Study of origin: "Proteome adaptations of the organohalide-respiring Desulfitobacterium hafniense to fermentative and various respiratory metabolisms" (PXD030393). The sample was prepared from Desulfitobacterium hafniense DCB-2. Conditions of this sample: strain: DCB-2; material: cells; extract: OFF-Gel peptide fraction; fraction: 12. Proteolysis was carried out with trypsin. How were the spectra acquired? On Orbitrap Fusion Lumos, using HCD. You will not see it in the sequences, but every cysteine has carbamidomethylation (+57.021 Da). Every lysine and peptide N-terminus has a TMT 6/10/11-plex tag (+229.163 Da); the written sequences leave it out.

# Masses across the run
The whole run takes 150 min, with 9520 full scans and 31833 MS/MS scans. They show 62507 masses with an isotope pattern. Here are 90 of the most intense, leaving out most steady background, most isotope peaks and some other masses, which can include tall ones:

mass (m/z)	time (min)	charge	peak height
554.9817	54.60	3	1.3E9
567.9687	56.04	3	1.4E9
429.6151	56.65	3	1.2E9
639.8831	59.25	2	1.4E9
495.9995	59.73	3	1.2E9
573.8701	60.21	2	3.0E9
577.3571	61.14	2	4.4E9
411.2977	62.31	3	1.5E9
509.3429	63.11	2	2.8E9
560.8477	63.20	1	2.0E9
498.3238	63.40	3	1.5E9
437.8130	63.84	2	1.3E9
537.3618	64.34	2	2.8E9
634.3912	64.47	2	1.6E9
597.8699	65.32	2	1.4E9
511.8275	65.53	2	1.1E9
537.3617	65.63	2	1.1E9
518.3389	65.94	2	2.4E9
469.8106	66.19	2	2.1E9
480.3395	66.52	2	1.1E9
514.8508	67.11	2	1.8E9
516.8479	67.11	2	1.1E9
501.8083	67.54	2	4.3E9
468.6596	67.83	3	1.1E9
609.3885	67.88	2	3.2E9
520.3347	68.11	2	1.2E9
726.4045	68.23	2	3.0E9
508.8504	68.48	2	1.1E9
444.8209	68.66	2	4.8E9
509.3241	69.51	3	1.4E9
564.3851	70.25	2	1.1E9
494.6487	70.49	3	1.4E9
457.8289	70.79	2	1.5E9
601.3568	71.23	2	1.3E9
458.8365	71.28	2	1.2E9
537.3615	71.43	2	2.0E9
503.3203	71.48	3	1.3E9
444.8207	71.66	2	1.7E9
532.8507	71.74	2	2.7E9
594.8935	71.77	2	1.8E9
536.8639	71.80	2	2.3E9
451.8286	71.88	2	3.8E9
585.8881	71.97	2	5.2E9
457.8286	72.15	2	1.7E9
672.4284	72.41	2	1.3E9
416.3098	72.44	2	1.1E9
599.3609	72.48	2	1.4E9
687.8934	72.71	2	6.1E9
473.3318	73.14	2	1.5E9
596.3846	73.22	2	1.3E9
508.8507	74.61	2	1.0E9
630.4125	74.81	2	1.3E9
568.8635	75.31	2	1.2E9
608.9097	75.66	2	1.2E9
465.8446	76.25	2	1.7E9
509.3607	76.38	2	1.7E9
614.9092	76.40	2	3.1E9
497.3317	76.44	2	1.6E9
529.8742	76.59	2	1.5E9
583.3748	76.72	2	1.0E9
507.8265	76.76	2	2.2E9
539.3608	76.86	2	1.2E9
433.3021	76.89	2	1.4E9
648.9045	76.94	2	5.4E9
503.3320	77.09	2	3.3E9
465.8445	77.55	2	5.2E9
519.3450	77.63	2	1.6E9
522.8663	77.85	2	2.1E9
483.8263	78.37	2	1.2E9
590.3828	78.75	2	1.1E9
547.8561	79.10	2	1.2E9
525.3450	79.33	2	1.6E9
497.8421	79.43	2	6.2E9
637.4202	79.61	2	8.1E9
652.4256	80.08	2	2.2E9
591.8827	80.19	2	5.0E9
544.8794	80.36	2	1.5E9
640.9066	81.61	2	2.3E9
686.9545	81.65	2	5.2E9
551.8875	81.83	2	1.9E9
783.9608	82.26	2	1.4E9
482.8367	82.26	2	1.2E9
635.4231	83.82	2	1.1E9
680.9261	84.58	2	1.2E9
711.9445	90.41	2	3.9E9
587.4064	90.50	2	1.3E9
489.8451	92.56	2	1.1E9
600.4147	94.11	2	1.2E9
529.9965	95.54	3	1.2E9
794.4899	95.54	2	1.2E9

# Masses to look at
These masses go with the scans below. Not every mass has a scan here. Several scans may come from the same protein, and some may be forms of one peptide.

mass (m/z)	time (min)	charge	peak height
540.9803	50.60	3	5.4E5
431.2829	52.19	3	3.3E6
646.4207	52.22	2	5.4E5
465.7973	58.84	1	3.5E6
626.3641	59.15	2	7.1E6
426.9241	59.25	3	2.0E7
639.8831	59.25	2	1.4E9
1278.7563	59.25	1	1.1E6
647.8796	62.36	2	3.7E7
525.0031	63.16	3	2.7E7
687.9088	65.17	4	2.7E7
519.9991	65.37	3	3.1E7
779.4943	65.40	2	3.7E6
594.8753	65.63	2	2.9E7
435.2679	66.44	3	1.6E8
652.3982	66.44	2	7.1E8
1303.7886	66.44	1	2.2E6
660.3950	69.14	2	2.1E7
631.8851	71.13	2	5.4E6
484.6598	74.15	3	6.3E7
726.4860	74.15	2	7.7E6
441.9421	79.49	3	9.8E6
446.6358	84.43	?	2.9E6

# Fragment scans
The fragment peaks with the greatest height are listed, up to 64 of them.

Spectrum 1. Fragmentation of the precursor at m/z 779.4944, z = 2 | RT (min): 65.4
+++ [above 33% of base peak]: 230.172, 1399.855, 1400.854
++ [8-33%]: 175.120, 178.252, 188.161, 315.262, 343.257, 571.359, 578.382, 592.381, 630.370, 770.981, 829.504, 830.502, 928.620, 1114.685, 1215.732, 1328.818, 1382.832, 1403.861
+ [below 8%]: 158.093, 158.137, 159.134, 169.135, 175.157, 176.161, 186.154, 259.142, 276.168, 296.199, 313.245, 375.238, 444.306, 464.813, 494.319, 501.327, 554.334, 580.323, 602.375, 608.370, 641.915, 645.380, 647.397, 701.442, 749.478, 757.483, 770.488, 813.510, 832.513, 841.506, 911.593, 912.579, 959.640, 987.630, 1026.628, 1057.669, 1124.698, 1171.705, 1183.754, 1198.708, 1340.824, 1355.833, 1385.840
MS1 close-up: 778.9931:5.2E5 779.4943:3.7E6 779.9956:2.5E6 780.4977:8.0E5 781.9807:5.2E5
Peak identities:
y1 +R	175.12
y2 +T	276.17
y3 +V	375.24
y5 +PV	571.36
y6 +K	928.62
y6(2+)	464.81
y7 +Q(deam)	1057.67
y8 +G	1114.69
y9 +T	1215.73
y9(2+)	608.37
b1 +I	343.26
b2 +T	444.31
b3 +G	501.33
b4 +Q(deam)	630.37
b5 +K	987.63
b5(2+)	494.32
b7 +PV	1183.75
b7(2+)	592.38
b8(2+) +V	641.92
y1-17	158.09
y2-17	259.14
y5-17	554.33
y6-17	911.59
y9-17	1198.71
a1	315.26
a4	602.38
a5	959.64
p-18(2+)	770.49
p-17(2+)	770.98
int PVV	296.20
int TGQ(deam)K	645.38
whole tag	230.17
Best hit: ITGQ(deam)KPVVTR (confidence 99%)

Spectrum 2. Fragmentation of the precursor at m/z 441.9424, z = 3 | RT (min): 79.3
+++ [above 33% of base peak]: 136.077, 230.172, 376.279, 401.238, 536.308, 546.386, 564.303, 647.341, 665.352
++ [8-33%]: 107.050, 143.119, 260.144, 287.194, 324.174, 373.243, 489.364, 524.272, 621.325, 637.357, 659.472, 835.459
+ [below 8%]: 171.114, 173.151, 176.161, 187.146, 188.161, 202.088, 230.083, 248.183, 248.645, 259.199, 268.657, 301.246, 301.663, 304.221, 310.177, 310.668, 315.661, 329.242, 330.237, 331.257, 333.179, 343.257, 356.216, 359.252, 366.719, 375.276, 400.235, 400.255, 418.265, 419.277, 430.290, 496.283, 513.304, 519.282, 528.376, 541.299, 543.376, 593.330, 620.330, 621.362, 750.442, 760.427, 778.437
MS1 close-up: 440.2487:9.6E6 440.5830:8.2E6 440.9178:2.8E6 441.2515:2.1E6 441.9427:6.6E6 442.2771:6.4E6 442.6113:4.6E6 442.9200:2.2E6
Peak identities:
y1 +K	376.28
y2 +I	489.36
y3 +G	546.39
y4 +L	659.47
y4(2+)	330.24
b1 +G	287.19
b2 +N	401.24
b3 +Y	564.30
b4 +T	665.35
b5 +L	778.44
b6 +G	835.46
y1-17	359.25
y3-18	528.38
b4-18	647.34
b5-18	760.43
a1	259.20
a2	373.24
a3	536.31
a4	637.36
a5	750.44
int LG-28	143.12
int LG	171.11
imm(Y)	136.08
whole tag	230.17
Best hit: GNYTLGIK (confidence 99%)

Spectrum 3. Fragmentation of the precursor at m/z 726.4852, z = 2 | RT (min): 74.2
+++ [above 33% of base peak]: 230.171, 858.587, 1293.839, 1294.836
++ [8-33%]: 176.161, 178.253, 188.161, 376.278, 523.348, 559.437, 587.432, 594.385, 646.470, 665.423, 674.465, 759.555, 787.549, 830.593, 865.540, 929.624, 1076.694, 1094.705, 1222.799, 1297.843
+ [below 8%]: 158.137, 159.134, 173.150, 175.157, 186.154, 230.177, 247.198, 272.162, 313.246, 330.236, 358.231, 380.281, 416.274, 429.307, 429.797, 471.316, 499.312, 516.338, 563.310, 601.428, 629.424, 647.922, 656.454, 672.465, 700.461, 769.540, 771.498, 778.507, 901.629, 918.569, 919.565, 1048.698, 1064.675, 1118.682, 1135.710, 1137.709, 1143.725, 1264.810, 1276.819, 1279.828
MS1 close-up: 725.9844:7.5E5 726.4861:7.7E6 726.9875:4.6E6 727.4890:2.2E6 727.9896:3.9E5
Peak identities:
y1 +K	376.28
y2 +F	523.35
y3 +A	594.39
y4 +A	665.42
y5 +I	778.51
y6 +S	865.54
b1 +K	587.43
b2 +S	674.47
b3 +I	787.55
b4 +A	858.59
b4(2+)	429.80
b5 +A	929.62
b6 +F	1076.69
b2-18	656.45
b3-18	769.54
a1	559.44
a2	646.47
a3	759.56
a4	830.59
a5	901.63
a6	1048.70
int SIA	272.16
whole tag	230.17
Best hit: KSIAAFK (confidence 99%)

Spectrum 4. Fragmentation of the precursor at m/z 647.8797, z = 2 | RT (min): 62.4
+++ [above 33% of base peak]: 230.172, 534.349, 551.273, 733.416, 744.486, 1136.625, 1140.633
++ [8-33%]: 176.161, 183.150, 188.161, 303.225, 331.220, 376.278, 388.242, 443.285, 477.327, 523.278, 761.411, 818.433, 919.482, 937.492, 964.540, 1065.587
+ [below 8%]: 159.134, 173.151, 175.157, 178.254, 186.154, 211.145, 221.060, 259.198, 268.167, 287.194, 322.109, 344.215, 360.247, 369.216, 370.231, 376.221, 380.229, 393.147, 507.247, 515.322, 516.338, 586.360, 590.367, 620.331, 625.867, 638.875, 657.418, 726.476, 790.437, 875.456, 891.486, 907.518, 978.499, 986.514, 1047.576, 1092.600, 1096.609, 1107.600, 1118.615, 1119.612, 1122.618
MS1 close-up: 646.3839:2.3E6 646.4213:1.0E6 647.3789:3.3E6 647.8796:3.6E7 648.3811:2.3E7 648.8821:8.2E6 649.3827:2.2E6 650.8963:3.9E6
Peak identities:
y1 +K	376.28
y2 +T	477.33
y3 +G	534.35
y5 +PI	744.49
y6 +M(diox)	907.52
y7 +G	964.54
b1 +T	331.22
b2 +G	388.24
b3 +M(diox)	551.27
b5 +PI	761.41
b6 +G	818.43
b7 +T	919.48
y3-18	516.34
y5-18	726.48
b2-18	370.23
a1	303.23
a2	360.25
a3	523.28
a5	733.42
a6	790.44
a7	891.49
p-18(2+)	638.88
int PI-28	183.15
int PI	211.15
int GM(diox)	221.06
int PIG	268.17
int PIGT	369.22
whole tag	230.17
Best hit: TGM(diox)PIGTK (confidence 90%)

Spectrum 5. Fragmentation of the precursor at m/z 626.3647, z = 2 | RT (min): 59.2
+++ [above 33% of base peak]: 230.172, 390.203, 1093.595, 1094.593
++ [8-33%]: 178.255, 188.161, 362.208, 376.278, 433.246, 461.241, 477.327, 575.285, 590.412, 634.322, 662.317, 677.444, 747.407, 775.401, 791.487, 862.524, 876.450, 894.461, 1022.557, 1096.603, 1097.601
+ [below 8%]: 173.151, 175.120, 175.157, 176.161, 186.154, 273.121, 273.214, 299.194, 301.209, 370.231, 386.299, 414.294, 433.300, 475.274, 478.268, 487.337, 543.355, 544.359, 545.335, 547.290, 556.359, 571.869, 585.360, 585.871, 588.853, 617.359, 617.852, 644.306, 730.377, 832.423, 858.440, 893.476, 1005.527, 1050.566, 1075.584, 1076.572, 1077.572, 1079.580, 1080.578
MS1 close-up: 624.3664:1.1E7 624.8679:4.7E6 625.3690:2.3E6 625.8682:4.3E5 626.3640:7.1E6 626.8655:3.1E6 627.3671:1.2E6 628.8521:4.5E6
Peak identities:
y1 +K	376.28
y2 +T	477.33
y3 +L	590.41
y4 +S	677.44
y5 +N	791.49
y6 +A	862.52
b1 +C	390.20
b2 +A	461.24
b3 +N	575.29
b4 +S	662.32
b5 +L	775.40
b6 +T	876.45
b4-18	644.31
b6-18	858.44
a1	362.21
a2	433.25
a3	547.29
a4	634.32
a5	747.41
p-18(2+)	617.36
p-17(2+)	617.85
int ANS	273.12
whole tag	230.17
Best hit: CANSLTK (confidence 99%)

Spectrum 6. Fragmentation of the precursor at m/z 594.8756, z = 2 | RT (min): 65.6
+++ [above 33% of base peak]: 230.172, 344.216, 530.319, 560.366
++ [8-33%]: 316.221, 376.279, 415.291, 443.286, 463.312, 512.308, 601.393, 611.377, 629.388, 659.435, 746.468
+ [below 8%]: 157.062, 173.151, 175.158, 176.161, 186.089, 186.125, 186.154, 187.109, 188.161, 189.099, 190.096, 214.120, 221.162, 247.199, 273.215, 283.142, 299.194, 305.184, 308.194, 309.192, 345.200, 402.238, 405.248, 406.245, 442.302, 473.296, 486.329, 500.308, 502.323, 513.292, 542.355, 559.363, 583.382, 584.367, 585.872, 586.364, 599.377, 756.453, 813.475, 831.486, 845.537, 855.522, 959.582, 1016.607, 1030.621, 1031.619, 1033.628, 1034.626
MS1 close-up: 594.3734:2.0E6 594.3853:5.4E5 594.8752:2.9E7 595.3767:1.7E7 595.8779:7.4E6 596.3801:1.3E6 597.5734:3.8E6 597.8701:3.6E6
Peak identities:
y1 +K	376.28
y2 +S	463.31
y3 +P	560.37
y4 +V	659.44
y5 +S	746.47
y6 +V	845.54
b1 +N	344.22
b2 +V	443.29
b3 +S	530.32
b4 +V	629.39
b6 +PS	813.48
y3-18	542.36
b3-18	512.31
b3-17	513.29
b4-18	611.38
a1	316.22
a2	415.29
a3	502.32
a4	601.39
p-18(2+)	585.87
p-17(2+)	586.36
int VS	187.11
whole tag	230.17
Best hit: NVSVPSK (confidence 99%)

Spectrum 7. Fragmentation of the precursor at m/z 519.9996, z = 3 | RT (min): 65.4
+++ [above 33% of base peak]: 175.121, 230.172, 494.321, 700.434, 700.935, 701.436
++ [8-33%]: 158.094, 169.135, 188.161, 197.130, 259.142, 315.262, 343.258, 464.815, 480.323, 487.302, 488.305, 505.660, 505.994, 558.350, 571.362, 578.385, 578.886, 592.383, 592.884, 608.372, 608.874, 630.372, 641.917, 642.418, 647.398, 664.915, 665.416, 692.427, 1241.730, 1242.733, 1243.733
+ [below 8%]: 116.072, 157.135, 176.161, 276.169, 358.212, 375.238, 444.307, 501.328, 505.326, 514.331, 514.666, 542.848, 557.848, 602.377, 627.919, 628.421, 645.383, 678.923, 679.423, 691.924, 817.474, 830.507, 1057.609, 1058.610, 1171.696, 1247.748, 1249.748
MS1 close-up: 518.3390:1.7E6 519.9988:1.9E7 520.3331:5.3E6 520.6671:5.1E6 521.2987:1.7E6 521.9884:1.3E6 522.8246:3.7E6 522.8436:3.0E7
The same neutral mass as scan 1, in a different charge state and at about the same time. Shared peaks include that scan's b7(2+), b8(2+), y1, y2, y3, y5, y6(2+) and y9(2+).
Peak identities:
y1 +R	175.12
y2 +T	276.17
y3 +V	375.24
y5 +PV	571.36
y6(2+) +K	464.82
y8(2+) +GQ(deam)	557.85
y9(2+) +T	608.37
b1 +I	343.26
b2 +T	444.31
b3 +G	501.33
b4 +Q(deam)	630.37
b5(2+) +K	494.32
b6(2+) +P	542.85
b7(2+) +V	592.38
b8(2+) +V	641.92
y1-17	158.09
y2-17	259.14
y3-17	358.21
a1	315.26
a4	602.38
int TGQ(deam)K	645.38
whole tag	230.17
y8(2+)+i	558.35
b7(2+)+i	592.88
y9(2+)+i	608.87
b8(2+)+i	642.42
Best hit: ITGQ(deam)KPVVTR (confidence 99%)

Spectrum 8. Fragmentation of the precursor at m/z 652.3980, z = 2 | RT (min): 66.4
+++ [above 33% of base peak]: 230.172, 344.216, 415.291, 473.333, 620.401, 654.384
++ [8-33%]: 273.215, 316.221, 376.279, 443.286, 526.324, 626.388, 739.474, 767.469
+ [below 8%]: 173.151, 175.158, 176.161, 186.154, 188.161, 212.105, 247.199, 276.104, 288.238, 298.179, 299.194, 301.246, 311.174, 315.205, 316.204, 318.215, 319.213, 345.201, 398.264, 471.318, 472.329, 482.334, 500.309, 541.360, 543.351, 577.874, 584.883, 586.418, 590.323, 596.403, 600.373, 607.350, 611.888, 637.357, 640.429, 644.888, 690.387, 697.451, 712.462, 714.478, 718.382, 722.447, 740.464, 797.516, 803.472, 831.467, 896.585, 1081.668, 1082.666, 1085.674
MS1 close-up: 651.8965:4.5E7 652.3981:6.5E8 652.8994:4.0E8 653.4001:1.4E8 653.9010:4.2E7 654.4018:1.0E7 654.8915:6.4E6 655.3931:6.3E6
Peak identities:
y1 +K	376.28
y2 +P	473.33
y3 +I	586.42
y4 +Q	714.48
b1 +N	344.22
b2 +V	443.29
b3 +M(ox)	590.32
b4 +Q	718.38
b5 +I	831.47
y4-17	697.45
y5-64	797.52
y6-64	896.59
b3-64	526.32
b4-64	654.38
b5-64	767.47
a1	316.22
a2	415.29
a4	690.39
a5	803.47
p-64(2+)	620.40
int M(ox)Q	276.10
whole tag	230.17
Best hit: NVM(ox)QIPK (confidence 99%)

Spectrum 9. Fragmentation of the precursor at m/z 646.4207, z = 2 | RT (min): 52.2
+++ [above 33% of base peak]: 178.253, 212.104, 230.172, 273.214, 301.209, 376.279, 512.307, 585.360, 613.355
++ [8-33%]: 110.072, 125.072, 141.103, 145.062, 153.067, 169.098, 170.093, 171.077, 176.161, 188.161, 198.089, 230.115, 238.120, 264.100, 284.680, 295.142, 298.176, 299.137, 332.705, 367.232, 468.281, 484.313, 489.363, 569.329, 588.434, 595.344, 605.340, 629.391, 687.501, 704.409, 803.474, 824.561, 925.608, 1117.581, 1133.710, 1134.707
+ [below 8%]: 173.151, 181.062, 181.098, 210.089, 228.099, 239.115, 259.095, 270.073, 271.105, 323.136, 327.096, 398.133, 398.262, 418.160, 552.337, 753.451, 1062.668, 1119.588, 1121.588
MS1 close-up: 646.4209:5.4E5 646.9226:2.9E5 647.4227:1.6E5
Peak identities:
y1 +K	376.28
y2 +L	489.36
y3 +V	588.43
y4 +V	687.50
y5 +H	824.56
y6 +T	925.61
b1 +H	367.23
b2 +T	468.28
b3 +H	605.34
b4 +V	704.41
b5 +V	803.47
imm(H)	110.07
whole tag	230.17
Best hit: HTHVVLK (confidence 99%)

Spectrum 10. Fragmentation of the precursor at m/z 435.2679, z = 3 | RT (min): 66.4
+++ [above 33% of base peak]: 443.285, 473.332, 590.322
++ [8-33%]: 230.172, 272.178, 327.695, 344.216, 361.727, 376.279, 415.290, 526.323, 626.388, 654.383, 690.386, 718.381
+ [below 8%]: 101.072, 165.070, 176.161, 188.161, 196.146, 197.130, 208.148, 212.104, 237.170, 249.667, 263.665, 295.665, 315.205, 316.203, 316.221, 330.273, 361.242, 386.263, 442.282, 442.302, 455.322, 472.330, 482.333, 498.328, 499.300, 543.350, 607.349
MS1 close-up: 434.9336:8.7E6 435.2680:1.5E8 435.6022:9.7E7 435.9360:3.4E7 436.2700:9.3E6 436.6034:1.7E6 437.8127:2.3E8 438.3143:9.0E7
Same neutral mass as scan 8, at another charge and at about the same time. The peaks in common include that scan's b1, b2, b3, b4, y1 and y2.
Peak identities:
y1 +K	376.28
y2 +P	473.33
y2(2+)	237.17
b1 +N	344.22
b2 +V	443.29
b3 +M(ox)	590.32
b4 +Q	718.38
y2-18	455.32
b3-64	526.32
b4-64	654.38
a1	316.22
a2	415.29
a4	690.39
imm(Q)	101.07
whole tag	230.17
Best hit: NVM(ox)QIPK (confidence 99%)

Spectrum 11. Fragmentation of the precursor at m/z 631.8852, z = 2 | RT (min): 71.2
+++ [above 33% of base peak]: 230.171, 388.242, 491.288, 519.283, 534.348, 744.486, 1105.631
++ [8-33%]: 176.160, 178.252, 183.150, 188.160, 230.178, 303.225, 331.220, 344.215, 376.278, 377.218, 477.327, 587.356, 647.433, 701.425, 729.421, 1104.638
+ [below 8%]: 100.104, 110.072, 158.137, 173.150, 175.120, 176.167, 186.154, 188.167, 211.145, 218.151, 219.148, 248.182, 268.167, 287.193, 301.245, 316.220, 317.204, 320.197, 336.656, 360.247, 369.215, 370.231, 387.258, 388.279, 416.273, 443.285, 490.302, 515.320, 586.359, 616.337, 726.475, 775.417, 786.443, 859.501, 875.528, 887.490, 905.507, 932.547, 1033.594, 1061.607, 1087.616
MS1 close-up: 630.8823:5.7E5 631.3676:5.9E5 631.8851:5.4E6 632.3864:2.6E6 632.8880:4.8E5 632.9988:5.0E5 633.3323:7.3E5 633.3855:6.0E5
Compared with scan 4, the neutral mass is about 31.99 Da lighter. The peaks in common include scan 4's b1, b2, y1, y2, y3 and y5. Shifted by that mass: that scan's b3 to 519.28, b5 to 729.42, b6 to 786.44, b7 to 887.49, y6 to 875.53.
Peak identities:
y1 +K	376.28
y2 +T	477.33
y3 +G	534.35
y4 +I	647.43
y5 +P	744.49
y6 +M	875.53
y7 +G	932.55
b1 +T	331.22
b2 +G	388.24
b3 +M	519.28
b4 +P	616.34
b5 +I	729.42
b6 +G	786.44
b7 +T	887.49
y5-18	726.48
b2-18	370.23
a1	303.23
a2	360.25
a3	491.29
a5	701.43
a7	859.50
int PI-28	183.15
int PI	211.15
int PIG	268.17
int PIGT	369.22
whole tag	230.17
Best hit: TGMPIGTK (confidence 99%)

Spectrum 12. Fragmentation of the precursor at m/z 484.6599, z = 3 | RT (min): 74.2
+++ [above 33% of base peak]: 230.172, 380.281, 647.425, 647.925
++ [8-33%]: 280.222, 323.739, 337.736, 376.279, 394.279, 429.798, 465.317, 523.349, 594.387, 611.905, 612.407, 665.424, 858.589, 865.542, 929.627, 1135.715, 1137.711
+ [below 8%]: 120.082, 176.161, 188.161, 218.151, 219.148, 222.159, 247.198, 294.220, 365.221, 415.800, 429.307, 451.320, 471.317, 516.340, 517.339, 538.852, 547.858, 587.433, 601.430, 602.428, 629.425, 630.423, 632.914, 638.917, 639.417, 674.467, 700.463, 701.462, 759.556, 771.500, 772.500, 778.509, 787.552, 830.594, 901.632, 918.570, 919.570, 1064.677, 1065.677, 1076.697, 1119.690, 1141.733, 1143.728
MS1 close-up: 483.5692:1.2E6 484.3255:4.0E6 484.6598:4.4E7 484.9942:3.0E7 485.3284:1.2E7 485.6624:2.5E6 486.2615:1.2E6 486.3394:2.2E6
Same neutral mass as scan 3, in a different charge state and at about the same time. Shared peaks include scan 3's b5, b6, y1, y2, y3, y4, y5 and y6.
Peak identities:
y1 +K	376.28
y2 +F	523.35
y3 +A	594.39
y4 +A	665.42
y5 +I	778.51
y6 +S	865.54
b1 +K	587.43
b1(2+)	294.22
b2 +S	674.47
b2(2+)	337.74
b3 +I	787.55
b3(2+)	394.28
b4 +A	858.59
b4(2+)	429.80
b5 +A	929.63
b5(2+)	465.32
b6 +F	1076.70
b6(2+)	538.85
a3	759.56
a4	830.59
a5	901.63
imm(F)	120.08
whole tag	230.17
Best hit: KSIAAFK (confidence 99%)

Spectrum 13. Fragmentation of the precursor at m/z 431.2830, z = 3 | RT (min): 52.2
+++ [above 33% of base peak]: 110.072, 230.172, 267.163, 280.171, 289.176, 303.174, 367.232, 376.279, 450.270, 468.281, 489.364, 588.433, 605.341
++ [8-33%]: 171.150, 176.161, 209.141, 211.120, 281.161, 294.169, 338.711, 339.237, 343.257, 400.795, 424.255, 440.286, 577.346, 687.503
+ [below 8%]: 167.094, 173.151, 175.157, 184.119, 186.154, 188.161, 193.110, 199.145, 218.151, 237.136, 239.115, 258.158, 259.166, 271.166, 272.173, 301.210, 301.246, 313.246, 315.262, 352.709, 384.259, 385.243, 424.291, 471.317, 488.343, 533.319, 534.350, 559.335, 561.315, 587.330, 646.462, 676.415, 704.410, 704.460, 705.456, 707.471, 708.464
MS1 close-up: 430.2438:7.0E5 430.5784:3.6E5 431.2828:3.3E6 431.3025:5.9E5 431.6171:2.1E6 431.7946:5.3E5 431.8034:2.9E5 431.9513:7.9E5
Same neutral mass as scan 9, in a different charge state and at about the same time. Shared peaks include scan 9's b1, b2, b3, b4, y1, y2, y3 and y4.
Peak identities:
y1 +K	376.28
y2 +L	489.36
y3 +V	588.43
y4 +V	687.50
b1 +H	367.23
b1(2+)	184.12
b2 +T	468.28
b3 +H	605.34
b3(2+)	303.17
b4 +V	704.41
b4(2+)	352.71
b2-18	450.27
b3-18	587.33
b3-18(2+)	294.17
a1	339.24
a2	440.29
a3	577.35
a4	676.42
int VV-28	171.15
int VV	199.15
int HV-28	209.14
int TH-28	211.12
int HV	237.14
int TH	239.12
imm(H)	110.07
whole tag	230.17
Best hit: HTHVVLK (confidence 99%)

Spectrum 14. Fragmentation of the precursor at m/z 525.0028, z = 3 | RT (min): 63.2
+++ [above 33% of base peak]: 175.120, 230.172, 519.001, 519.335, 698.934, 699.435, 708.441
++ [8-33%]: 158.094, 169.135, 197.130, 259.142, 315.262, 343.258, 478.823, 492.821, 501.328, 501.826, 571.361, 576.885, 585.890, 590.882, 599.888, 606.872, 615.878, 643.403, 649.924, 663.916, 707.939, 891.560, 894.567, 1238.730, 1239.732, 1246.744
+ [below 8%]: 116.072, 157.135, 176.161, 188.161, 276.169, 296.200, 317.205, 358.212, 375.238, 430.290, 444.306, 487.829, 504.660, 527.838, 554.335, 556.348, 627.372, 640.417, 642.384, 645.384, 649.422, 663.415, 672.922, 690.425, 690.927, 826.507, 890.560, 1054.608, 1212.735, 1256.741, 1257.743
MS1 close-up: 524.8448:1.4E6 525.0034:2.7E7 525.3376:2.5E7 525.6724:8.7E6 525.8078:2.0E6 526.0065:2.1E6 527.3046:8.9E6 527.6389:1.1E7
Peak identities: no ion series assigned
Best hit: unknown

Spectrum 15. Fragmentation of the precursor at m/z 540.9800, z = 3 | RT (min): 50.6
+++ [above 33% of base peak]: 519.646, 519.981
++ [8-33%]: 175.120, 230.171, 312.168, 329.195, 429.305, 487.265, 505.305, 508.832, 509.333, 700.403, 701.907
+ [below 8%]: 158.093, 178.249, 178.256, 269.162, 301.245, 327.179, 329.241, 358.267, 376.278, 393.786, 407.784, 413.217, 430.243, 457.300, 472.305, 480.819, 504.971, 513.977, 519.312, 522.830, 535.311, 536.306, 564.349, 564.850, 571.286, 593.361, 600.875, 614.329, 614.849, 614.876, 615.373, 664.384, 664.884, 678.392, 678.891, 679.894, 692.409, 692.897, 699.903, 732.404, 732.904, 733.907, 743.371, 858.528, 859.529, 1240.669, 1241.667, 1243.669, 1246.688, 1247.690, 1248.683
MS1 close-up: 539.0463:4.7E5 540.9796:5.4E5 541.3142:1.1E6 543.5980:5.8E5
Peak identities:
y1 +R	175.12
y3 +PG	329.20
y4 +T	430.24
b1 +V	329.24
b2 +Q	457.30
b3(2+) +K	407.78
b4(2+) +E	472.31
b5(2+) +T	522.83
y1-17	158.09
y3-17	312.17
y4-17	413.22
y6-64	614.33
y7-64	743.37
a1	301.25
a2	429.31
p-64(3+)	519.65
whole tag	230.17
Best hit: VQKETM(ox)TPGR (confidence 99%)

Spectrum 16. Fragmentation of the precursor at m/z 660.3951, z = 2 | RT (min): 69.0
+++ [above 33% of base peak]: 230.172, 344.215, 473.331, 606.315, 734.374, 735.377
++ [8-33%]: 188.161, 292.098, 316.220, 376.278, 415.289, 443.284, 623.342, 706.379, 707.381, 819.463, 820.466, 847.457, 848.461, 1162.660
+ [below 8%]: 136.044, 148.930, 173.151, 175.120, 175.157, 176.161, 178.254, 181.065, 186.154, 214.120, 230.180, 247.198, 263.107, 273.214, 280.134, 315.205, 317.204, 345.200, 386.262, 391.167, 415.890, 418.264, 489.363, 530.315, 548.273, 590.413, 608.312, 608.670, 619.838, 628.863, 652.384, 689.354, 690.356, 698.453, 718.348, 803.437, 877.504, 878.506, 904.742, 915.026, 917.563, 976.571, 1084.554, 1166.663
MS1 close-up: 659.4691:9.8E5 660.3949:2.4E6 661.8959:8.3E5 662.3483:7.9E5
Compared with scan 10, the neutral mass is about 15.99 Da heavier. The peaks in common include that scan's b1, b2, y1 and y2. Moved by the same mass: that scan's b3 to 606.32, b4 to 734.37.
Peak identities:
y1 +K	376.28
y2 +P	473.33
y5 +M(diox)QI	877.50
y6 +V	976.57
b1 +N	344.22
b2 +V	443.28
b3 +M(diox)	606.32
b4 +Q	734.37
b5 +I	847.46
a1	316.22
a2	415.29
a4	706.38
a5	819.46
int VM(diox)Q	391.17
whole tag	230.17
Best hit: NVM(diox)QIPK (confidence 90%)

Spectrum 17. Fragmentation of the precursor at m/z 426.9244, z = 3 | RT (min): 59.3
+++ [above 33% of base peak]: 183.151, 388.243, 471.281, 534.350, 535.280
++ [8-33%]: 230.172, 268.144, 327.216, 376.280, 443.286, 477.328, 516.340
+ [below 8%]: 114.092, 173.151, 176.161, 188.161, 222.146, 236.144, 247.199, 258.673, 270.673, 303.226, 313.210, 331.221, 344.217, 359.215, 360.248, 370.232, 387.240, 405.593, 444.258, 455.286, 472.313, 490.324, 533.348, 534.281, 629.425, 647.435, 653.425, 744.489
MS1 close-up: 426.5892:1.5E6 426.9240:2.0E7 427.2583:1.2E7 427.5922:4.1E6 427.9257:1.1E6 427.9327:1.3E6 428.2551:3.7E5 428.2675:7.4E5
Compared with scan 11, this peptide measures about 16.00 Da heavier. Recurring here: scan 11's b1, b2, y1, y2, y3, y4 and y5. Moved by the same mass: scan 11's b3 to 535.28.
Peak identities:
y1 +K	376.28
y2 +T	477.33
y3 +G	534.35
y4 +I	647.44
y5 +P	744.49
b1 +T	331.22
b2 +G	388.24
b3 +M(ox)	535.28
y3-18	516.34
y3-18(2+)	258.67
y4-18	629.43
b2-18	370.23
b3-64	471.28
a1	303.23
a2	360.25
p-64(3+)	405.59
whole tag	230.17
Best hit: TGM(ox)PIGTK (confidence 99%)

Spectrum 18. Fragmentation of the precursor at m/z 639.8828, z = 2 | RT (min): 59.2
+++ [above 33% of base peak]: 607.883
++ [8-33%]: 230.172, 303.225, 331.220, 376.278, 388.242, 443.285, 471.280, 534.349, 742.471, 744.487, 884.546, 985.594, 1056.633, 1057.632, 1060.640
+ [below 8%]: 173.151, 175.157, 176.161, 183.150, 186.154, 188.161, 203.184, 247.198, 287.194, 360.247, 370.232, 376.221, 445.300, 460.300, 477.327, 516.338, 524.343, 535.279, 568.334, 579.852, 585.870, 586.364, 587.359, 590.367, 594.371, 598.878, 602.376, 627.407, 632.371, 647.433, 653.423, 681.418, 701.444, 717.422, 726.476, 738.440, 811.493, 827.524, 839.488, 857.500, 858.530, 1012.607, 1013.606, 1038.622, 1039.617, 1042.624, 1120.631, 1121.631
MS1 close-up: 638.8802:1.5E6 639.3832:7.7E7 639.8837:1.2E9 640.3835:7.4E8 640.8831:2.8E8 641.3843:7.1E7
The same neutral mass as scan 17, at another charge and at about the same time. The peaks in common include scan 17's b1, b2, b3, y1, y2, y3, y4 and y5.
Peak identities:
y1 +K	376.28
y2 +T	477.33
y3 +G	534.35
y4 +I	647.43
y5 +P	744.49
b1 +T	331.22
b2 +G	388.24
b3 +M(ox)	535.28
y2-17	460.30
y3-18	516.34
y5-18	726.48
y6-64	827.52
y7-64	884.55
b2-18	370.23
b3-64	471.28
b4-64	568.33
b5-64	681.42
b6-64	738.44
b7-64	839.49
a1	303.23
a2	360.25
p-64(2+)	607.88
whole tag	230.17
Best hit: TGM(ox)PIGTK (confidence 99%)

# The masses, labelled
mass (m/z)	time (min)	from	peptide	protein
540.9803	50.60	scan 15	VQKETM(ox)TPGR	ABC transporter related (B8FSS8)
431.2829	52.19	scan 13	HTHVVLK	mutM
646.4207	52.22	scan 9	HTHVVLK	mutM
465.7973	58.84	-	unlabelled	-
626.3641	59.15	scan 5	CANSLTK	mutM
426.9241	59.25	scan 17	TGM(ox)PIGTK	rplE
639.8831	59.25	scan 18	TGM(ox)PIGTK	rplE
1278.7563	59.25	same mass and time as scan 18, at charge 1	TGM(ox)PIGTK	rplE
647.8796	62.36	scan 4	TGM(diox)PIGTK	rplE
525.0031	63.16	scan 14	unlabelled	-
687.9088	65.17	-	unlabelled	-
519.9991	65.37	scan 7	ITGQ(deam)KPVVTR	rplE
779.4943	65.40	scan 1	ITGQ(deam)KPVVTR	rplE
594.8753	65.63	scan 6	NVSVPSK	ABC transporter related (B8FSS8)
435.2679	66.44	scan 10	NVM(ox)QIPK	rplE
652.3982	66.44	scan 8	NVM(ox)QIPK	rplE
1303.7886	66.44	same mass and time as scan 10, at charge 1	NVM(ox)QIPK	rplE
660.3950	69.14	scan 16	NVM(diox)QIPK	rplE
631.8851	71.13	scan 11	TGMPIGTK	rplE
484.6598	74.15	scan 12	KSIAAFK	rplE
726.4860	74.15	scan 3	KSIAAFK	rplE
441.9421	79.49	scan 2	GNYTLGIK	rplE
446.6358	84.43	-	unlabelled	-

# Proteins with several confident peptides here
- Scans 1, 2, 3, 4, 7, 8, 10, 11, 12, 16, 17 and 18: 5 peptides of Large ribosomal subunit protein uL5 (rplE, B8G1X8). These scans cover residues 24-30, 60-69, 72-78, 81-88 and 126-133 of its 179 residues.
- Scans 5, 9 and 13: 2 peptides of Formamidopyrimidine-DNA glycosylase (mutM, B8FU83). These scans cover residues 93-99 and 190-196 of its 273 residues.
- Scans 6 and 15: 2 peptides of ABC transporter related (Dhaf_2258, B8FSS8). These scans cover residues 246-255 and 262-268 of its 514 residues.